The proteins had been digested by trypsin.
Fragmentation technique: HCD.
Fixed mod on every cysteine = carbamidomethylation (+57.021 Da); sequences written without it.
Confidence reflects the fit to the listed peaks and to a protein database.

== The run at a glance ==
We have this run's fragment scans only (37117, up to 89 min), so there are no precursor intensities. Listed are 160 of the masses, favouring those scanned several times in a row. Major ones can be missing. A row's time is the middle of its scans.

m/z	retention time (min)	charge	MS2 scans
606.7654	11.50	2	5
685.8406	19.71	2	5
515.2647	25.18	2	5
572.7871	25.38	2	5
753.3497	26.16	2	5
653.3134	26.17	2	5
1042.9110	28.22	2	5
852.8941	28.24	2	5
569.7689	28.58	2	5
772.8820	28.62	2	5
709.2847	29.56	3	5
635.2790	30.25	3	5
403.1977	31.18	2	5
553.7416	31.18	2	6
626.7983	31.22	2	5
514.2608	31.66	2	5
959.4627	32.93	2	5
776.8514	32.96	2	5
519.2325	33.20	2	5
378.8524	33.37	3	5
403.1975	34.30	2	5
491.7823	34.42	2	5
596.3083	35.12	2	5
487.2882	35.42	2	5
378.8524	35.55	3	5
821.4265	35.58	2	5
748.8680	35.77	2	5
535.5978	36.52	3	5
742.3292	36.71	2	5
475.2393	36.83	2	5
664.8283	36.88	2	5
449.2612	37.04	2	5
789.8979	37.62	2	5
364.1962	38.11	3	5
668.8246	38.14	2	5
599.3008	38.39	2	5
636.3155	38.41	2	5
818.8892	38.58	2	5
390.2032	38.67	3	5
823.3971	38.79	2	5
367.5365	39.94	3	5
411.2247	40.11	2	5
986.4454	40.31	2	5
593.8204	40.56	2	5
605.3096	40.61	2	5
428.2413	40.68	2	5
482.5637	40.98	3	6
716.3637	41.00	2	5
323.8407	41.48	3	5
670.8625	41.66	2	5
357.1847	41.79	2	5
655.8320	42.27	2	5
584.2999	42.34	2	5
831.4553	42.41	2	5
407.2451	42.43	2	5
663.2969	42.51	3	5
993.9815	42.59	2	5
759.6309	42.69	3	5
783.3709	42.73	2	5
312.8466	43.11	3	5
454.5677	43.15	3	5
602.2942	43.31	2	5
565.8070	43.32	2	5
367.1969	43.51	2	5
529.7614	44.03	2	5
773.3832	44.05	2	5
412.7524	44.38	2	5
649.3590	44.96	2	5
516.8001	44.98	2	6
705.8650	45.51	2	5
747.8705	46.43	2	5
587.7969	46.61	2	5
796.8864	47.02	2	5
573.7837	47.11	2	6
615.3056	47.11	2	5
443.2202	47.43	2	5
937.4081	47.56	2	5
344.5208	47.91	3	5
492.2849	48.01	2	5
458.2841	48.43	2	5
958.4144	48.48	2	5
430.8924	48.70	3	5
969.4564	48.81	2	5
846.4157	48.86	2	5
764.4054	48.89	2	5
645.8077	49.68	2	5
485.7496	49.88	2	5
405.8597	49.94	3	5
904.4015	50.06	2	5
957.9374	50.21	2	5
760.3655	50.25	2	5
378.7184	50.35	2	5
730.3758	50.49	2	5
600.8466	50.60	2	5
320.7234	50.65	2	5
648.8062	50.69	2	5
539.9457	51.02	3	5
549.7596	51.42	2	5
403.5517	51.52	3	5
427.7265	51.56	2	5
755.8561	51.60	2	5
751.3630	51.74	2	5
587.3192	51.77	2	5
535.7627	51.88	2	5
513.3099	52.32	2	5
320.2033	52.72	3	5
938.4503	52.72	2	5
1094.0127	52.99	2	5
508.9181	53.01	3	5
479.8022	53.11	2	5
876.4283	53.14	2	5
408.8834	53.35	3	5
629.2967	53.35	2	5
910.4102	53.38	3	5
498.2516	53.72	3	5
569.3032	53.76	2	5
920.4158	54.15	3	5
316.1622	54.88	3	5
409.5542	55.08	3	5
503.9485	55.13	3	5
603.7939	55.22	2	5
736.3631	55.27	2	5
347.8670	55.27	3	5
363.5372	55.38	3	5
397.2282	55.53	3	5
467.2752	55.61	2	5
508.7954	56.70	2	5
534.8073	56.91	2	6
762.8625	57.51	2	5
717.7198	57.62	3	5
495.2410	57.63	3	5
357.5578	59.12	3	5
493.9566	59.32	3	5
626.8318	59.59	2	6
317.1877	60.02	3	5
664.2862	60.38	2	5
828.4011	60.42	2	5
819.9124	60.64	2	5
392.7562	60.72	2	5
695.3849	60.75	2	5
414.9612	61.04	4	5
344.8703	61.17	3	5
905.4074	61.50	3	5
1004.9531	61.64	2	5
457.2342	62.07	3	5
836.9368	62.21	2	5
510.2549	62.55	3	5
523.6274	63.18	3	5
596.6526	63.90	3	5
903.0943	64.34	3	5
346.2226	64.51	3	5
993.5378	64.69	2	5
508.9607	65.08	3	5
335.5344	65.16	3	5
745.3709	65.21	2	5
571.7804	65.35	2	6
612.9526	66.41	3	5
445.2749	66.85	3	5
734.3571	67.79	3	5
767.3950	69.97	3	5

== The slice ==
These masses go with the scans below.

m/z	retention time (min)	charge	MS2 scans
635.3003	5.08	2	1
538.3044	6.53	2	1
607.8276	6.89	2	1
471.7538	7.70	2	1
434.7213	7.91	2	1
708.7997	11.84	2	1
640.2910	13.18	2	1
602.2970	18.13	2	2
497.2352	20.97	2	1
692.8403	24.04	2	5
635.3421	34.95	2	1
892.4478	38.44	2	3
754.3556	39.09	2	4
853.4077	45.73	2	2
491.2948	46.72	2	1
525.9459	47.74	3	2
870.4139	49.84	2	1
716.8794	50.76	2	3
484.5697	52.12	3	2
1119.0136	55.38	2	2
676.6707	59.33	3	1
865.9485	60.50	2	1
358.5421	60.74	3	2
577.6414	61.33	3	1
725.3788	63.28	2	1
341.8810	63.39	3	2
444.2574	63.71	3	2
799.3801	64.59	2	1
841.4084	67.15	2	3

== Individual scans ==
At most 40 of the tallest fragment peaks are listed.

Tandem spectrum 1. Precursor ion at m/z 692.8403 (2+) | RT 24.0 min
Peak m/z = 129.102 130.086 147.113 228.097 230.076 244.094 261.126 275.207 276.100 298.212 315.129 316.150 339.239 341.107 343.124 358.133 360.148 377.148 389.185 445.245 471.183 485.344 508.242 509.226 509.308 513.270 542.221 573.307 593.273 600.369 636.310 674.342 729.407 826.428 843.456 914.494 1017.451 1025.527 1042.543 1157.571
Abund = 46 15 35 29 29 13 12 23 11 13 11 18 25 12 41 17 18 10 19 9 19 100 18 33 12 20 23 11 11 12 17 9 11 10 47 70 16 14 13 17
Assigned peaks:
y1 147.113
y2 275.207
y4 485.344
y5 600.369
y6 729.407
y7 843.456
y8 914.494
y9 1042.543
y10 1157.571
y11++ 636.310
b2 228.097
b3 343.124
b4 471.183
b5 542.221
y1-H2O 129.102
y1-NH3 130.086
y7-NH3 826.428
y9-NH3 1025.527
y9-NH3++ 513.270
a3 315.129
internal ND 230.076
internal DQ 244.094
internal PLK 339.239
internal NDQ 358.133
Putative peptide: (+42.01)-ANDQANEDPLKK (confidence 99%)

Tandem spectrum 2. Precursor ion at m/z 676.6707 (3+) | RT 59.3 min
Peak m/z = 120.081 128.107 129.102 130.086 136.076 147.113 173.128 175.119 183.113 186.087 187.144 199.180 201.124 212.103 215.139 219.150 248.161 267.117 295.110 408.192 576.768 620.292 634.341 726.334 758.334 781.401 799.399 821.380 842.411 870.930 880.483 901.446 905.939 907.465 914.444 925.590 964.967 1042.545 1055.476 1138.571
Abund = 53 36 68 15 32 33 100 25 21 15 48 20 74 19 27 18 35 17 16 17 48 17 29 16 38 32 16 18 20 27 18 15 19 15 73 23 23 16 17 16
Assigned peaks:
y1 147.113
y2 248.161
y6 634.341
y7 781.401
y8 880.483
y16++ 842.411
y17++ 870.930
y18++ 914.444
y19++ 964.967
b2 201.124
b15++ 726.334
y1-H2O 129.102
y1-NH3 130.086
y18-NH3++ 905.939
b2-H2O 183.113
a2 173.128
imm. F 120.081
Putative peptide: VTSGSSNNDTGKVFGSLETK (confidence 99%)

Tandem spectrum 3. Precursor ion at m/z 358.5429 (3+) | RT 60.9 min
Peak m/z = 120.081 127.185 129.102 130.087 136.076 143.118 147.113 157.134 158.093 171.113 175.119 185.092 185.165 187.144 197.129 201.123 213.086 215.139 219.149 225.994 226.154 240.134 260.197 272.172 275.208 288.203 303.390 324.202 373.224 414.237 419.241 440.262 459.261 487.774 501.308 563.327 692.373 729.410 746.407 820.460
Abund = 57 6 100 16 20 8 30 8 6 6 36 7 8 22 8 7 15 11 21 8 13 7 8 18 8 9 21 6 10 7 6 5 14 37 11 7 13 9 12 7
Assigned peaks:
y1 175.119
y2 272.172
y4 563.327
y5 692.373
y6 820.460
y7++ 459.261
y8++ 487.774
y1-NH3 158.093
a2 129.102
a3 226.154
imm. Y 136.076
Putative peptide: VGPKEYKPR (confidence 99%)

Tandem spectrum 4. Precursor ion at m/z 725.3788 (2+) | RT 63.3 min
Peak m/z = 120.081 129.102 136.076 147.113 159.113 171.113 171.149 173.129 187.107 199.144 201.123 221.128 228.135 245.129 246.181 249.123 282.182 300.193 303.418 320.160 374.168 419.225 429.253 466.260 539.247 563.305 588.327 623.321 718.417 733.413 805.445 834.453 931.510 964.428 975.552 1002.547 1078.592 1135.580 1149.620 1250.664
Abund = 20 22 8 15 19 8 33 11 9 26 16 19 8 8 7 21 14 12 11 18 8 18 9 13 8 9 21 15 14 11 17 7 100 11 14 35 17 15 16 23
Assigned peaks:
y1 147.113
y6 733.413
y9 1078.592
y10++ 588.327
y1-H2O 129.102
y11-NH3++ 623.321
imm. F 120.081
imm. Y 136.076
Putative peptide: ADSPPTFVNLPYK at M+1 (confidence 80%)

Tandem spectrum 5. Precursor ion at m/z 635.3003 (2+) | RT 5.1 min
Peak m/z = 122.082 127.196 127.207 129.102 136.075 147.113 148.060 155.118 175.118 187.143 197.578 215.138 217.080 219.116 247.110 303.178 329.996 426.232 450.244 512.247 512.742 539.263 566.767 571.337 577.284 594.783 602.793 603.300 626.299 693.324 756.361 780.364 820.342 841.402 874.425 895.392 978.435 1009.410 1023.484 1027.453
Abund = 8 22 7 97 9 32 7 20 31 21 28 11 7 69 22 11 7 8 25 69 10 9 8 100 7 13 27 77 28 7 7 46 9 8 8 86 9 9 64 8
Assigned peaks:
y1 175.118
y3 303.178
y4 450.244
y6 693.324
y7 780.364
y8 895.392
y9 1023.484
y9++ 512.247
b2 247.110
b7 820.342
b4-CH4SO 426.232
a2 219.116
prec-CH4SO++ 603.300
prec-H2O++ 626.299
Putative peptide: M(+15.99)VKDSQDFAGR (confidence 99%)

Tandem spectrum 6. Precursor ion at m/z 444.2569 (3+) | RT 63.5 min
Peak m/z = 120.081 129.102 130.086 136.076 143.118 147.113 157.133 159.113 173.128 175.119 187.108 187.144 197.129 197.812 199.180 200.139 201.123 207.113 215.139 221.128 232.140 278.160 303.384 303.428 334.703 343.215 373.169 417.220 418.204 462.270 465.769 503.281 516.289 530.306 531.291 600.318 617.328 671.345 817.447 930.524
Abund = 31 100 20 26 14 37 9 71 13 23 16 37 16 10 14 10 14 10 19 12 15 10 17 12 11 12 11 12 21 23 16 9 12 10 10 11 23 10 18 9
Assigned peaks:
y1 147.113
y7 817.447
y8 930.524
y8++ 465.769
y9++ 516.289
b2 187.108
y1-H2O 129.102
y1-NH3 130.086
a2 159.113
internal DEK 373.169
Putative peptide: SVLTLADEKNIK (confidence 90%)

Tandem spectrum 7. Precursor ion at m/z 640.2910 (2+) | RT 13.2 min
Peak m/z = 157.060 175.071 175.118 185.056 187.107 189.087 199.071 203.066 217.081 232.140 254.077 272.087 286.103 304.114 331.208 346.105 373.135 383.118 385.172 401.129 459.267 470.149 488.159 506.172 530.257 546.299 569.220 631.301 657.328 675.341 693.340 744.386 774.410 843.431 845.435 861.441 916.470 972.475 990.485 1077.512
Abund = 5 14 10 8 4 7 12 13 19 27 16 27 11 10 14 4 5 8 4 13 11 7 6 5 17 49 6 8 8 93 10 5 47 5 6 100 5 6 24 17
Assigned peaks:
y1 175.118
y2 232.140
y3 331.208
y4 459.267
y5 546.299
y6 675.341
y7 774.410
y8 861.441
y9 990.485
y10 1077.512
b2 203.066
b5 506.172
y6-H2O 657.328
y8-H2O 843.431
y9-H2O 972.475
y10-H2O++ 530.257
b2-H2O 185.056
b3-H2O 272.087
b4-H2O 401.129
b5-H2O 488.159
a2 175.071
internal SV 187.107
internal SE-CO 189.087
internal SE-H2O 199.071
internal SE 217.081
internal SSE-H2O 286.103
internal SSE 304.114
Putative peptide: DSSESVESQVGR (confidence 99%)

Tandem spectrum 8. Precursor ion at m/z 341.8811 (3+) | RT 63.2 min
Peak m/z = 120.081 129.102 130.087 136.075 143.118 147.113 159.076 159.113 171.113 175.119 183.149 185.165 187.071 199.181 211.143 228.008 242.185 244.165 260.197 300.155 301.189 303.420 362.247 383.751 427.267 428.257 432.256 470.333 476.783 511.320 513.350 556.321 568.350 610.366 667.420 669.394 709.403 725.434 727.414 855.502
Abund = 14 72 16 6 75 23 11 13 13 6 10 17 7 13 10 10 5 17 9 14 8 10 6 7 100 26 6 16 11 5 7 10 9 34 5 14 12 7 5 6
Assigned peaks:
y1 147.113
y2 244.165
y3 301.189
y5 511.320
y6 667.420
y7++ 383.751
y8++ 427.267
b2 171.113
b6 610.366
y1-H2O 129.102
y1-NH3 130.087
a2 143.118
internal PL-CO 183.149
internal PL 211.143
Putative peptide: GLSVRPLGPK (confidence 99%)

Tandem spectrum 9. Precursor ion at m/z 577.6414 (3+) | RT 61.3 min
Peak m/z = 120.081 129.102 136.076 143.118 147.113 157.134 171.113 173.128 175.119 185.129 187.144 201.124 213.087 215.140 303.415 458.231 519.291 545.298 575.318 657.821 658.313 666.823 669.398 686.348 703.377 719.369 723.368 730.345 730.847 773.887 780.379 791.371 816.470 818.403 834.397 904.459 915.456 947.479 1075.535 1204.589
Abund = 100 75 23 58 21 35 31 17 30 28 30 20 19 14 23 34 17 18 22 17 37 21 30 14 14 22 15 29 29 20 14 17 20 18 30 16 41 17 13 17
Assigned peaks:
y1 175.119
y4 519.291
y6 719.369
y7 834.397
y8 947.479
y9 1075.535
y10 1204.589
y11++ 666.823
y12++ 723.368
y13++ 773.887
b2 185.129
y11-H2O++ 657.821
y11-NH3++ 658.313
a2 157.134
Putative peptide: LATLQEQLDAESKER (confidence 90%)

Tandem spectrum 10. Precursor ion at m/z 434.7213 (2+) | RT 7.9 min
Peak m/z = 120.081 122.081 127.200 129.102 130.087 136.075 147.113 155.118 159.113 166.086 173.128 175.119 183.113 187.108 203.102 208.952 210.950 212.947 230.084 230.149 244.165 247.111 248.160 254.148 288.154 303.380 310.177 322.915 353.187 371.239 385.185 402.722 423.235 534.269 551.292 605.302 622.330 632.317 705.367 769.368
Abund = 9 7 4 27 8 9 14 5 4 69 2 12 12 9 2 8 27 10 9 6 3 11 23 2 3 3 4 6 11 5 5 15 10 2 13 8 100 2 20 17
Assigned peaks:
y1 175.119
y3 423.235
y4 551.292
y5 622.330
y6 769.368
y6++ 385.185
b2 247.111
y4-NH3 534.269
y5-NH3 605.302
y6-CH4SO 705.367
y6-CH4SO++ 353.187
b2-CH4SO 183.113
b3-CH4SO 254.148
prec-CH4SO++ 402.722
imm. F 120.081
Putative peptide: VM(+15.99)AQTFR (confidence 99%)

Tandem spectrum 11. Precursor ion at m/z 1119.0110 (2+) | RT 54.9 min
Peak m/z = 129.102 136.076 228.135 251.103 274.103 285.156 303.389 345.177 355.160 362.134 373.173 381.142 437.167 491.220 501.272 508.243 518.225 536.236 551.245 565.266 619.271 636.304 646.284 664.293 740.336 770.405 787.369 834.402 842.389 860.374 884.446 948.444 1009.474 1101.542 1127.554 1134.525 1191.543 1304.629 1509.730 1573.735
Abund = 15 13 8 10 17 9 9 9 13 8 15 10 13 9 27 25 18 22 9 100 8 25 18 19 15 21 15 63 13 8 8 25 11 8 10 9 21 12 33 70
Assigned peaks:
y5 565.266
y6 636.304
y8 834.402
y9 948.444
y10 1134.525
y11 1191.543
y12 1304.629
y15 1573.735
y15++ 787.369
b2 251.103
b4 437.167
b5 536.236
b6 664.293
y1-H2O 129.102
y6-NH3 619.271
y8-CH4SO 770.405
y9-CH4SO 884.446
y11-CH4SO 1127.554
y15-CH4SO 1509.730
y16-H2O++ 842.389
b3-H2O 362.134
b5-H2O 518.225
b6-H2O 646.284
a5 508.243
internal VQ 228.135
internal SEG 274.103
internal GVQ 285.156
internal SEGV 373.173
imm. Y 136.076
Putative peptide: YSEGVQPGDLGWNPTAPM(+15.99)SSK (confidence 99%)

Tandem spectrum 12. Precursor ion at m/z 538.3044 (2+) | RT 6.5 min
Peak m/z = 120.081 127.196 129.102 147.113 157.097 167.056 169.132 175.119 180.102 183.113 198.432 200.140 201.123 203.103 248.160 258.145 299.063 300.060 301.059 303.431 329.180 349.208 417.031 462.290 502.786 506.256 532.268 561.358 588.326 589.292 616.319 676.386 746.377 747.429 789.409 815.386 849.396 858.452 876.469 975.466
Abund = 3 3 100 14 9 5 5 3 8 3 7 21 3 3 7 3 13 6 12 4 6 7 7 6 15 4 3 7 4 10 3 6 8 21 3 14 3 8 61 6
Assigned peaks:
y1 147.113
y2 248.160
y3 349.208
y4 462.290
y5 561.358
y6 676.386
y7 747.429
y8 876.469
y9++ 502.786
b2 200.140
b3 329.180
y1-H2O 129.102
y8-H2O 858.452
b2-NH3 183.113
internal TT 203.103
internal KE 258.145
Putative peptide: AKEADVLTTK (confidence 99%)

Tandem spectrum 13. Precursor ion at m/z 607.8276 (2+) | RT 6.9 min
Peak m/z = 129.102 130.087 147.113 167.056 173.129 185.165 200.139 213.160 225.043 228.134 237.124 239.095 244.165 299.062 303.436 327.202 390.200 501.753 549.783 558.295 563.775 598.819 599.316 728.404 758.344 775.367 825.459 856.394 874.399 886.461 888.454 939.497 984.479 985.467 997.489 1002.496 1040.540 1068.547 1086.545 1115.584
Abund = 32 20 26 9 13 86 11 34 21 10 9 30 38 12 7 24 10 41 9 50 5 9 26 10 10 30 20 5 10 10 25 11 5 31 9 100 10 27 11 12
Assigned peaks:
y1 147.113
y3 390.200
y6 775.367
y7 888.454
y8 1002.496
y8++ 501.753
y9 1115.584
y9++ 558.295
b2 213.160
b3 327.202
b7 825.459
b8 939.497
b9 1068.547
y1-H2O 129.102
y1-NH3 130.087
y6-NH3 758.344
y8-H2O 984.479
y8-NH3 985.467
y9-NH3++ 549.783
a2 185.165
prec-H2O++ 598.819
prec-NH3++ 599.316
internal LN-CO 200.139
internal LN 228.134
Putative peptide: VLNINRDNEK (confidence 99%)

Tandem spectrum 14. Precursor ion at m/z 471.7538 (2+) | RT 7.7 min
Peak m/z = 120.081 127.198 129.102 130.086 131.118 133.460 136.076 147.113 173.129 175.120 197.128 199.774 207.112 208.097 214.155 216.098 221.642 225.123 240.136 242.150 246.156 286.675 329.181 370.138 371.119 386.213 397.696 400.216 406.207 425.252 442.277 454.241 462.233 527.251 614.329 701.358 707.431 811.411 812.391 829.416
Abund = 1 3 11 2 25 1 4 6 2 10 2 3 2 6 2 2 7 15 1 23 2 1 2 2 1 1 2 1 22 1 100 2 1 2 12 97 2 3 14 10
Assigned peaks:
y1 175.120
y2 246.156
y4 442.277
y4++ 221.642
y6 614.329
y7 701.358
y8 829.416
b2 242.150
b3 329.181
y4-NH3 425.252
y8-H2O 811.411
y8-NH3 812.391
y8-H2O++ 406.207
b2-NH3 225.123
a2 214.155
internal PV 197.128
internal QS 216.098
Putative peptide: IQSGDPVAR (confidence 99%)

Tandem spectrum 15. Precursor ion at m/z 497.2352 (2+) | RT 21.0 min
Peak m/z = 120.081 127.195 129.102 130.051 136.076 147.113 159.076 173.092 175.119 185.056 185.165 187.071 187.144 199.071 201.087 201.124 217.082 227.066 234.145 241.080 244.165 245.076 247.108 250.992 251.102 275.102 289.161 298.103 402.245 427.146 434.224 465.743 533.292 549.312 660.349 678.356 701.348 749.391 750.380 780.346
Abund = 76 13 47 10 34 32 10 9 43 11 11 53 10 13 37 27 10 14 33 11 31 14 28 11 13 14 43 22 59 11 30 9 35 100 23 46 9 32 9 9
Assigned peaks:
y1 175.119
y2 289.161
y3 402.245
y4 549.312
y5 678.356
y6 749.391
b2 245.076
y5-H2O 660.349
b2-H2O 227.066
b3-H2O 298.103
b4-H2O 427.146
a2 217.082
internal DA-CO 159.076
internal AE-CO 173.092
internal DA 187.071
internal AE 201.087
imm. F 120.081
Putative peptide: EDAEFLNR (confidence 99%)

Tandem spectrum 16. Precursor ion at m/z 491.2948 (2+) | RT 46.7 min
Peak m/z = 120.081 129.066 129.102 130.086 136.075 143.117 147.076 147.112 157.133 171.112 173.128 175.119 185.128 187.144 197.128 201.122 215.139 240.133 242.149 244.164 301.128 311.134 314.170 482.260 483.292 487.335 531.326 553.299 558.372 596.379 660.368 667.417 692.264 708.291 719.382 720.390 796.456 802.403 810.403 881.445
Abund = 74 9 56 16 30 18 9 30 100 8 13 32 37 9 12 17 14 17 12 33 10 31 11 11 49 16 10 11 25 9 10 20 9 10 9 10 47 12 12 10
Assigned peaks:
y1 147.112
y2 244.164
y5 483.292
y5++ 242.149
y6 596.379
y7 667.417
y8 796.456
b2 185.128
b3 314.170
y1-H2O 129.102
y1-NH3 130.086
a2 157.133
internal PAA 240.133
Putative peptide: AIEALPAAPK at M+1 (confidence 99%)

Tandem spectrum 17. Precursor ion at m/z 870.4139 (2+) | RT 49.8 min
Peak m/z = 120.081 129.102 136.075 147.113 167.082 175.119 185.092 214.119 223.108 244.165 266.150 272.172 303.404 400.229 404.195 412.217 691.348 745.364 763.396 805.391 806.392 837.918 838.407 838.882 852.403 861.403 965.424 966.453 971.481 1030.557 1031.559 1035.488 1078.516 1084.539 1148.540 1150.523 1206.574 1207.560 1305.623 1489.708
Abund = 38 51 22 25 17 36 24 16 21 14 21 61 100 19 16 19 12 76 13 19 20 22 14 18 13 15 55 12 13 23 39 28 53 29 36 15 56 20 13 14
Assigned peaks:
y1 175.119
y4 400.229
y6 691.348
y7 805.391
y8 965.424
y9 1078.516
y10 1206.574
y11 1305.623
y13 1489.708
y13++ 745.364
a2 223.108
prec-H2O++ 861.403
internal PSVQ 412.217
imm. Y 136.075
Putative peptide: SYPSVQLCNYQGPAR (confidence 99%)

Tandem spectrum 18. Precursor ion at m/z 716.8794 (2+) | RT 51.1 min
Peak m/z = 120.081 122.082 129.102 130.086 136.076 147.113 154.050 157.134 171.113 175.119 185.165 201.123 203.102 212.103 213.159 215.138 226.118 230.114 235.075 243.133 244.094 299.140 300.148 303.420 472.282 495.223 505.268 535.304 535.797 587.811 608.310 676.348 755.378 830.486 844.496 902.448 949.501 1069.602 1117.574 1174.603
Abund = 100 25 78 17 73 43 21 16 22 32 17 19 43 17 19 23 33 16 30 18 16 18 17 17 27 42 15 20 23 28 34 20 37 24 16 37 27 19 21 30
Assigned peaks:
y1 147.113
y4 472.282
y9 949.501
y11 1174.603
y11++ 587.811
b2 171.113
y1-H2O 129.102
y1-NH3 130.086
imm. F 120.081
Putative peptide: VASPQSSVGFPEVK at M+1 (confidence 80%)

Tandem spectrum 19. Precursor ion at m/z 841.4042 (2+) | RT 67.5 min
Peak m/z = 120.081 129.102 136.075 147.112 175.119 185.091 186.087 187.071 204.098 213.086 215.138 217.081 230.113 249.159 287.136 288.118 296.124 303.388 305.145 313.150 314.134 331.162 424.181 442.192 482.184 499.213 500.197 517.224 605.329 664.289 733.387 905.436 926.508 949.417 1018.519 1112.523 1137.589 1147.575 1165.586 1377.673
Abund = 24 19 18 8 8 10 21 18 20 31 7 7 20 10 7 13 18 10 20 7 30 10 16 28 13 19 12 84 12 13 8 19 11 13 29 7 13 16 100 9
Assigned peaks:
y2 204.098
y3 305.145
y5 517.224
y6 664.289
y9 949.417
b5 605.329
b6 733.387
b8 905.436
b9 1018.519
b10 1165.586
b12 1377.673
y2-H2O 186.087
y2-NH3 187.071
y3-H2O 287.136
y3-NH3 288.118
y5-H2O 499.213
y5-NH3 500.197
b10-H2O 1147.575
a10 1137.589
internal PD-CO 185.091
internal PD 213.086
internal SE 217.081
internal TQ 230.113
internal PDT-H2O 296.124
internal PDT 314.134
internal PDTQ 442.192
imm. F 120.081
Putative peptide: KSELFQGDLFPDTQG (confidence 99%)

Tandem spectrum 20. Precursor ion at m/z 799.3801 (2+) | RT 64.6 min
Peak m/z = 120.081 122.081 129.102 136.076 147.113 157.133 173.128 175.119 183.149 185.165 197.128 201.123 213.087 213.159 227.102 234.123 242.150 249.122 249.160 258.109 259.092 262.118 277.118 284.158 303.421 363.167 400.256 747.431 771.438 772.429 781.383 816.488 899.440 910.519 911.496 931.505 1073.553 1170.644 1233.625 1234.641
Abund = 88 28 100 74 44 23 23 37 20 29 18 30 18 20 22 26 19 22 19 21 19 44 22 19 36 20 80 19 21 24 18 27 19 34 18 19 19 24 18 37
Assigned peaks:
y1 147.113
y4 400.256
y7 747.431
y8 910.519
y9 1073.553
b2 277.118
y1-H2O 129.102
a2 249.122
imm. F 120.081
imm. Y 136.076
Putative peptide: FEM(+15.99)TYYALYPGVK (confidence 90%)

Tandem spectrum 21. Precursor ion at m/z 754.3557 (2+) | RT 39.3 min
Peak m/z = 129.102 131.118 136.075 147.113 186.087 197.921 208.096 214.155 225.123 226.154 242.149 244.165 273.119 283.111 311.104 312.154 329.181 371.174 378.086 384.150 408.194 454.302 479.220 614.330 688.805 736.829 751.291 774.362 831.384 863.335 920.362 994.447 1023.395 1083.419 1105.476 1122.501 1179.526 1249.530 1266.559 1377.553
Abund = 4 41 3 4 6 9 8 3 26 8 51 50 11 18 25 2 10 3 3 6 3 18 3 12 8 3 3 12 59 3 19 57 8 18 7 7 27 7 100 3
Assigned peaks:
y1 147.113
y2 244.165
y4 454.302
y5 614.330
y6 774.362
y7 831.384
y8 994.447
y9 1122.501
y10 1179.526
y11 1266.559
b2 242.149
b3 329.181
y1-H2O 129.102
y2-H2O 226.154
y9-NH3 1105.476
y11-NH3 1249.530
y12-H2O++ 688.805
b2-NH3 225.123
b3-NH3 312.154
a2 214.155
internal GQ 186.087
internal QSG 273.119
internal CPL 371.174
imm. Y 136.075
Putative peptide: LQSGQYGCCPLPK (confidence 99%)

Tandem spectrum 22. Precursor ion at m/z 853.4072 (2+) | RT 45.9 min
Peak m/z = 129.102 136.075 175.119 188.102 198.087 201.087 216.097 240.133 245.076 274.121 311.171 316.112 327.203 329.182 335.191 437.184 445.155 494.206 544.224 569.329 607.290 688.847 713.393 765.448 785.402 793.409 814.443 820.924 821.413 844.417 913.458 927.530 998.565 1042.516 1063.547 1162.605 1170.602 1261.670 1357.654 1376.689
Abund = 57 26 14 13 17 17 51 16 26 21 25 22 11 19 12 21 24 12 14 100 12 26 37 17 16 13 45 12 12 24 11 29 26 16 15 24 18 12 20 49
Assigned peaks:
y1 175.119
y6 713.393
y7 814.443
y8 927.530
y9 998.565
y12 1357.654
internal DEA 316.112
imm. Y 136.075
Putative peptide: NAYDDEAITPEIQAR (confidence 90%)

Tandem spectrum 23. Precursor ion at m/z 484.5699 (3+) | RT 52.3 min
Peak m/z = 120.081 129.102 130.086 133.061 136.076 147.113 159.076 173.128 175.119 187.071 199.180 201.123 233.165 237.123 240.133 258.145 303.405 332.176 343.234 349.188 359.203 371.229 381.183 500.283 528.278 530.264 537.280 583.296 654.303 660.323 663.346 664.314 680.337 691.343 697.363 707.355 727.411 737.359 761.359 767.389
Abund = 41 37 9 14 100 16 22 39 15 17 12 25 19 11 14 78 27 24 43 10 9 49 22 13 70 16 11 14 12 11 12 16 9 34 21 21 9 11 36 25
Assigned peaks:
y1 147.113
y3 343.234
y6 660.323
y7++ 381.183
b5 528.278
b6 691.343
y1-H2O 129.102
y1-NH3 130.086
a5 500.283
a6 663.346
imm. Y 136.076
Putative peptide: QLGTQYTDSDPVK (confidence 70%)

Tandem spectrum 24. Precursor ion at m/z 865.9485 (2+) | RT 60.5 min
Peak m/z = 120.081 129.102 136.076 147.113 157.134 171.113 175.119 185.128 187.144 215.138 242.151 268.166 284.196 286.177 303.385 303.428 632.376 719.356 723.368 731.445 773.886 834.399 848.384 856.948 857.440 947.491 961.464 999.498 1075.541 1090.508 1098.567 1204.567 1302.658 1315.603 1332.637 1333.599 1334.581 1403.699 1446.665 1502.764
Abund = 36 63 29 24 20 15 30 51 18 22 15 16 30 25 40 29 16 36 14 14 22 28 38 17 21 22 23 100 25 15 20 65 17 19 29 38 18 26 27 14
Same neutral mass as scan 9, at another charge. Recurring here: scan 9's y1, y6, y7, y8, y9, y10, y12++ and y13++.
Assigned peaks:
y1 175.119
y6 719.356
y7 834.399
y8 947.491
y9 1075.541
y10 1204.567
y11 1332.637
y12++ 723.368
y13++ 773.886
b2 185.128
b3 286.177
y11-NH3 1315.603
b3-H2O 268.166
a2 157.134
prec-H2O++ 856.948
prec-NH3++ 857.440
Putative peptide: LATLQEQLDAESKER (confidence 99%)

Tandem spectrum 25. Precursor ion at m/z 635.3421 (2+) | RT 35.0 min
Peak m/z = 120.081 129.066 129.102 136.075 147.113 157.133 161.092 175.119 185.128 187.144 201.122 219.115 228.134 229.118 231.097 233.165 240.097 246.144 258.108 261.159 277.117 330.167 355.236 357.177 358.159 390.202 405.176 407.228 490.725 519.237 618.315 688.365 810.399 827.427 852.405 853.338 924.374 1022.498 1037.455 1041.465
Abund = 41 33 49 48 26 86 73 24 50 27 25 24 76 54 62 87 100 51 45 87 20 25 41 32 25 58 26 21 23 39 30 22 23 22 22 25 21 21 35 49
Assigned peaks:
y1 147.113
y7 827.427
b2 231.097
b3 330.167
y1-H2O 129.102
y7-NH3 810.399
Putative peptide: TEVIQNNLNPK (confidence 90%)

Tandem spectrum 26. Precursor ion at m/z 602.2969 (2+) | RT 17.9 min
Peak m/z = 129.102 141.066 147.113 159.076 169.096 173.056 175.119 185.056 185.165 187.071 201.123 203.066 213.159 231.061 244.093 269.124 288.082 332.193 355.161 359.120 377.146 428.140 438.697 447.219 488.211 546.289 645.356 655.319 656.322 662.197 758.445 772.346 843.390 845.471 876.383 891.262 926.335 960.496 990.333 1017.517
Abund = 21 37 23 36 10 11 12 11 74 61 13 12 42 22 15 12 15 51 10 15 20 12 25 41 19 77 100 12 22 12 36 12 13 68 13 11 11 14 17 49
Assigned peaks:
y1 147.113
y3 332.193
y4 447.219
y5 546.289
y6 645.356
y7 758.445
y8 845.471
y9 960.496
y10 1017.517
b2 187.071
b3 244.093
b4 359.120
y1-H2O 129.102
b5-H2O 428.140
a2 159.076
internal DG 173.056
internal DS-H2O 185.056
internal LV-CO 185.165
internal SL 201.123
internal DS 203.066
internal LV 213.159
internal DGD 288.082
Putative peptide: ADGDSLVVDGQK (confidence 99%)

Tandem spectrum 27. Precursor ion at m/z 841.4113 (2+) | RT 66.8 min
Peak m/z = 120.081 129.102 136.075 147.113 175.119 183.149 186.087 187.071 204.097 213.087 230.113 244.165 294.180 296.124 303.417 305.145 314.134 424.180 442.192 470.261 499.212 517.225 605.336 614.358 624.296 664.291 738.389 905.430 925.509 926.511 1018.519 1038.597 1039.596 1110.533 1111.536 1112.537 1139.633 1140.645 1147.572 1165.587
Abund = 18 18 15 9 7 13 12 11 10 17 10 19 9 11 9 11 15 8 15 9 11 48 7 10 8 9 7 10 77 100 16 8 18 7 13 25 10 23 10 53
Same precursor as scan 19. Recurring here: that scan's b8, b9, b10, y2, y3, y5 and y6.
Assigned peaks:
y2 204.097
y3 305.145
y5 517.225
y6 664.291
b8 905.430
b9 1018.519
b10 1165.587
y2-H2O 186.087
y2-NH3 187.071
y5-H2O 499.212
b10-H2O 1147.572
internal PDT-H2O 296.124
internal PDT 314.134
internal PDTQ 442.192
imm. F 120.081
Putative peptide: KSELFQGDLFPDTQG (confidence 90%)

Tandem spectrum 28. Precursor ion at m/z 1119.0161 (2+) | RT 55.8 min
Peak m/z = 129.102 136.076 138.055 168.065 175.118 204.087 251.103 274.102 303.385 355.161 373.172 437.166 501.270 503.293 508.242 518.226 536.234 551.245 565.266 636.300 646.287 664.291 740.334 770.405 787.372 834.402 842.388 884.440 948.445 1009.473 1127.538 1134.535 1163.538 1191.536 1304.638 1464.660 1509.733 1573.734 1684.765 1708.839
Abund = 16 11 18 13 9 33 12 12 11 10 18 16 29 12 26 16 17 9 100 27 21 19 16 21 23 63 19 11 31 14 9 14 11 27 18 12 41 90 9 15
Same precursor as scan 11. Recurring here: scan 11's y6, y8, y9, y10, y11, y12, y15 and y15++.
Assigned peaks:
y5 565.266
y6 636.300
y8 834.402
y9 948.445
y10 1134.535
y11 1191.536
y12 1304.638
y15 1573.734
y15++ 787.372
b2 251.103
b4 437.166
b5 536.234
b6 664.291
y1-H2O 129.102
y5-CH4SO 501.270
y8-CH4SO 770.405
y15-CH4SO 1509.733
y16-NH3 1684.765
y16-H2O++ 842.388
b5-H2O 518.226
b6-H2O 646.287
a5 508.242
internal SEG 274.102
internal SEGV 373.172
imm. Y 136.076
Putative peptide: YSEGVQPGDLGWNPTAPM(+15.99)SSK (confidence 99%)

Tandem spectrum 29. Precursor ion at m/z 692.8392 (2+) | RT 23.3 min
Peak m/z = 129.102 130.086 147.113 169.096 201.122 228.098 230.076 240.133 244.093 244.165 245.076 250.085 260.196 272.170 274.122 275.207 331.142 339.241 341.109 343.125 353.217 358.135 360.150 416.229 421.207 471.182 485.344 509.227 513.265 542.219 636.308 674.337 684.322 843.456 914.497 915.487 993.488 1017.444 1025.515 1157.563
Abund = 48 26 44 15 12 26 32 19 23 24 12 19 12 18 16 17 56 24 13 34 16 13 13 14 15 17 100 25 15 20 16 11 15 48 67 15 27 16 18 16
The same precursor as scan 1. Recurring here: that scan's b4, b5, y1, y2, y4, y7, y8 and y11++.
Assigned peaks:
y1 147.113
y2 275.207
y4 485.344
y7 843.456
y8 914.497
y11++ 636.308
b2 228.098
b3 343.125
b4 471.182
b5 542.219
y1-H2O 129.102
y1-NH3 130.086
y9-NH3 1025.515
y9-NH3++ 513.265
prec-NH3++ 684.322
internal ND 230.076
internal DQ 244.093
internal ED 245.076
internal PLK 339.241
internal NDQ 358.135
Putative peptide: (+42.01)-ANDQANEDPLKK (confidence 99%)

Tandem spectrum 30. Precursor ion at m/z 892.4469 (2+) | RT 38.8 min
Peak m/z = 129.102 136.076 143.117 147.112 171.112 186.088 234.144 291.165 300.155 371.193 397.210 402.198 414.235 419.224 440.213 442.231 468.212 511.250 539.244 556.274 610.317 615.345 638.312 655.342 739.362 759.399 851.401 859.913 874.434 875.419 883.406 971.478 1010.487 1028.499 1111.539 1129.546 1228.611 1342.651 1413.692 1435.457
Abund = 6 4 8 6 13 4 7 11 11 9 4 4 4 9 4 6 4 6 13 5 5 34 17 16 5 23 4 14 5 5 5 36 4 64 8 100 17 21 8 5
Assigned peaks:
y1 147.112
y2 234.144
y3 291.165
y4 419.224
y6 615.345
y8 759.399
y10 971.478
y11 1028.499
y12 1129.546
y13 1228.611
y14 1342.651
y15 1413.692
b2 171.112
b3 300.155
b4 371.193
b5 442.231
b6 556.274
b7 655.342
y1-H2O 129.102
y4-NH3 402.198
y11-H2O 1010.487
y12-H2O 1111.539
b6-NH3 539.244
b7-NH3 638.312
b8-NH3 739.362
a2 143.117
a5 414.235
internal AN 186.088
Putative peptide: GLEAANVTGPDGSPVQGSK (confidence 99%)

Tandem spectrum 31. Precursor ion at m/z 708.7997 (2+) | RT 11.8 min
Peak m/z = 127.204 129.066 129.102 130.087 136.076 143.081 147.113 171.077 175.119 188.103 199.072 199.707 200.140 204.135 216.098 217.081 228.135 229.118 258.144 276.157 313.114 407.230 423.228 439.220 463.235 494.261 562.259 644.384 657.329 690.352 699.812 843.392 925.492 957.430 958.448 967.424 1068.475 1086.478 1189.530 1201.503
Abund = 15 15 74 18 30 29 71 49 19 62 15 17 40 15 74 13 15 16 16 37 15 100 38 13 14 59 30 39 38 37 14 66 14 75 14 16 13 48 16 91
Assigned peaks:
y1 147.113
y3 407.230
y4 494.261
y5 657.329
y7 843.392
y8 957.430
y9 1086.478
y10 1201.503
b2 216.098
y1-H2O 129.102
y1-NH3 130.087
y9-H2O 1068.475
b2-NH3 199.072
b3-H2O 313.114
a2 188.103
internal TD 217.081
imm. Y 136.076
Putative peptide: NTDENGEYSPYK (confidence 99%)

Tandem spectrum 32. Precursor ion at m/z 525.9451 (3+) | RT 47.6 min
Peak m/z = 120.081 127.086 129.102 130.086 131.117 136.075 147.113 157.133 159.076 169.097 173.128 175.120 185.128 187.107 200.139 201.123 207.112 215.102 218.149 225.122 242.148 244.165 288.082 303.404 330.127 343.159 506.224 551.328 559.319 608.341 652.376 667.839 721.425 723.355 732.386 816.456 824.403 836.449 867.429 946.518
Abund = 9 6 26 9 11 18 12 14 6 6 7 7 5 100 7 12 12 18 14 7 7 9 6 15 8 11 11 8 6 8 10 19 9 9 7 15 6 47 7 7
Assigned peaks:
y1 147.113
y2 218.149
y6 732.386
y8 946.518
y12++ 667.839
b2 242.148
y1-H2O 129.102
y1-NH3 130.086
y2-H2O 200.139
y2-NH3 201.123
y13-NH3++ 723.355
b2-NH3 225.122
Putative peptide: LQSATETLKEQEAK (confidence 90%)

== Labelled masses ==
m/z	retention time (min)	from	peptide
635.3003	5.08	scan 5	M(+15.99)VKDSQDFAGR
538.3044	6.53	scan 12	AKEADVLTTK
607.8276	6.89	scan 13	VLNINRDNEK
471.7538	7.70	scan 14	IQSGDPVAR
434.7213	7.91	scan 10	VM(+15.99)AQTFR
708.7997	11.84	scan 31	NTDENGEYSPYK
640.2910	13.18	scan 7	DSSESVESQVGR
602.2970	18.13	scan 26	ADGDSLVVDGQK
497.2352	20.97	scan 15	EDAEFLNR
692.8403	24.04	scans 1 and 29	(+42.01)-ANDQANEDPLKK
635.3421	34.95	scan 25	TEVIQNNLNPK
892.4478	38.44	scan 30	GLEAANVTGPDGSPVQGSK
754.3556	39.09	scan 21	LQSGQYGCCPLPK
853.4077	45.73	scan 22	NAYDDEAITPEIQAR
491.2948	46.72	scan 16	AIEALPAAPK at M+1
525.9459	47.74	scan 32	LQSATETLKEQEAK
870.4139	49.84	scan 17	SYPSVQLCNYQGPAR
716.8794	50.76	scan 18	VASPQSSVGFPEVK at M+1 (uncertain)
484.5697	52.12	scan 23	QLGTQYTDSDPVK (uncertain)
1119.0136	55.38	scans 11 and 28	YSEGVQPGDLGWNPTAPM(+15.99)SSK
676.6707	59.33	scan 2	VTSGSSNNDTGKVFGSLETK
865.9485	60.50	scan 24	LATLQEQLDAESKER
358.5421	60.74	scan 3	VGPKEYKPR
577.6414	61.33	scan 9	LATLQEQLDAESKER
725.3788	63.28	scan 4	ADSPPTFVNLPYK at M+1 (uncertain)
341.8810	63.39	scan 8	GLSVRPLGPK
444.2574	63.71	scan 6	SVLTLADEKNIK
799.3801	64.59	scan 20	FEM(+15.99)TYYALYPGVK
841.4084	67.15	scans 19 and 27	KSELFQGDLFPDTQG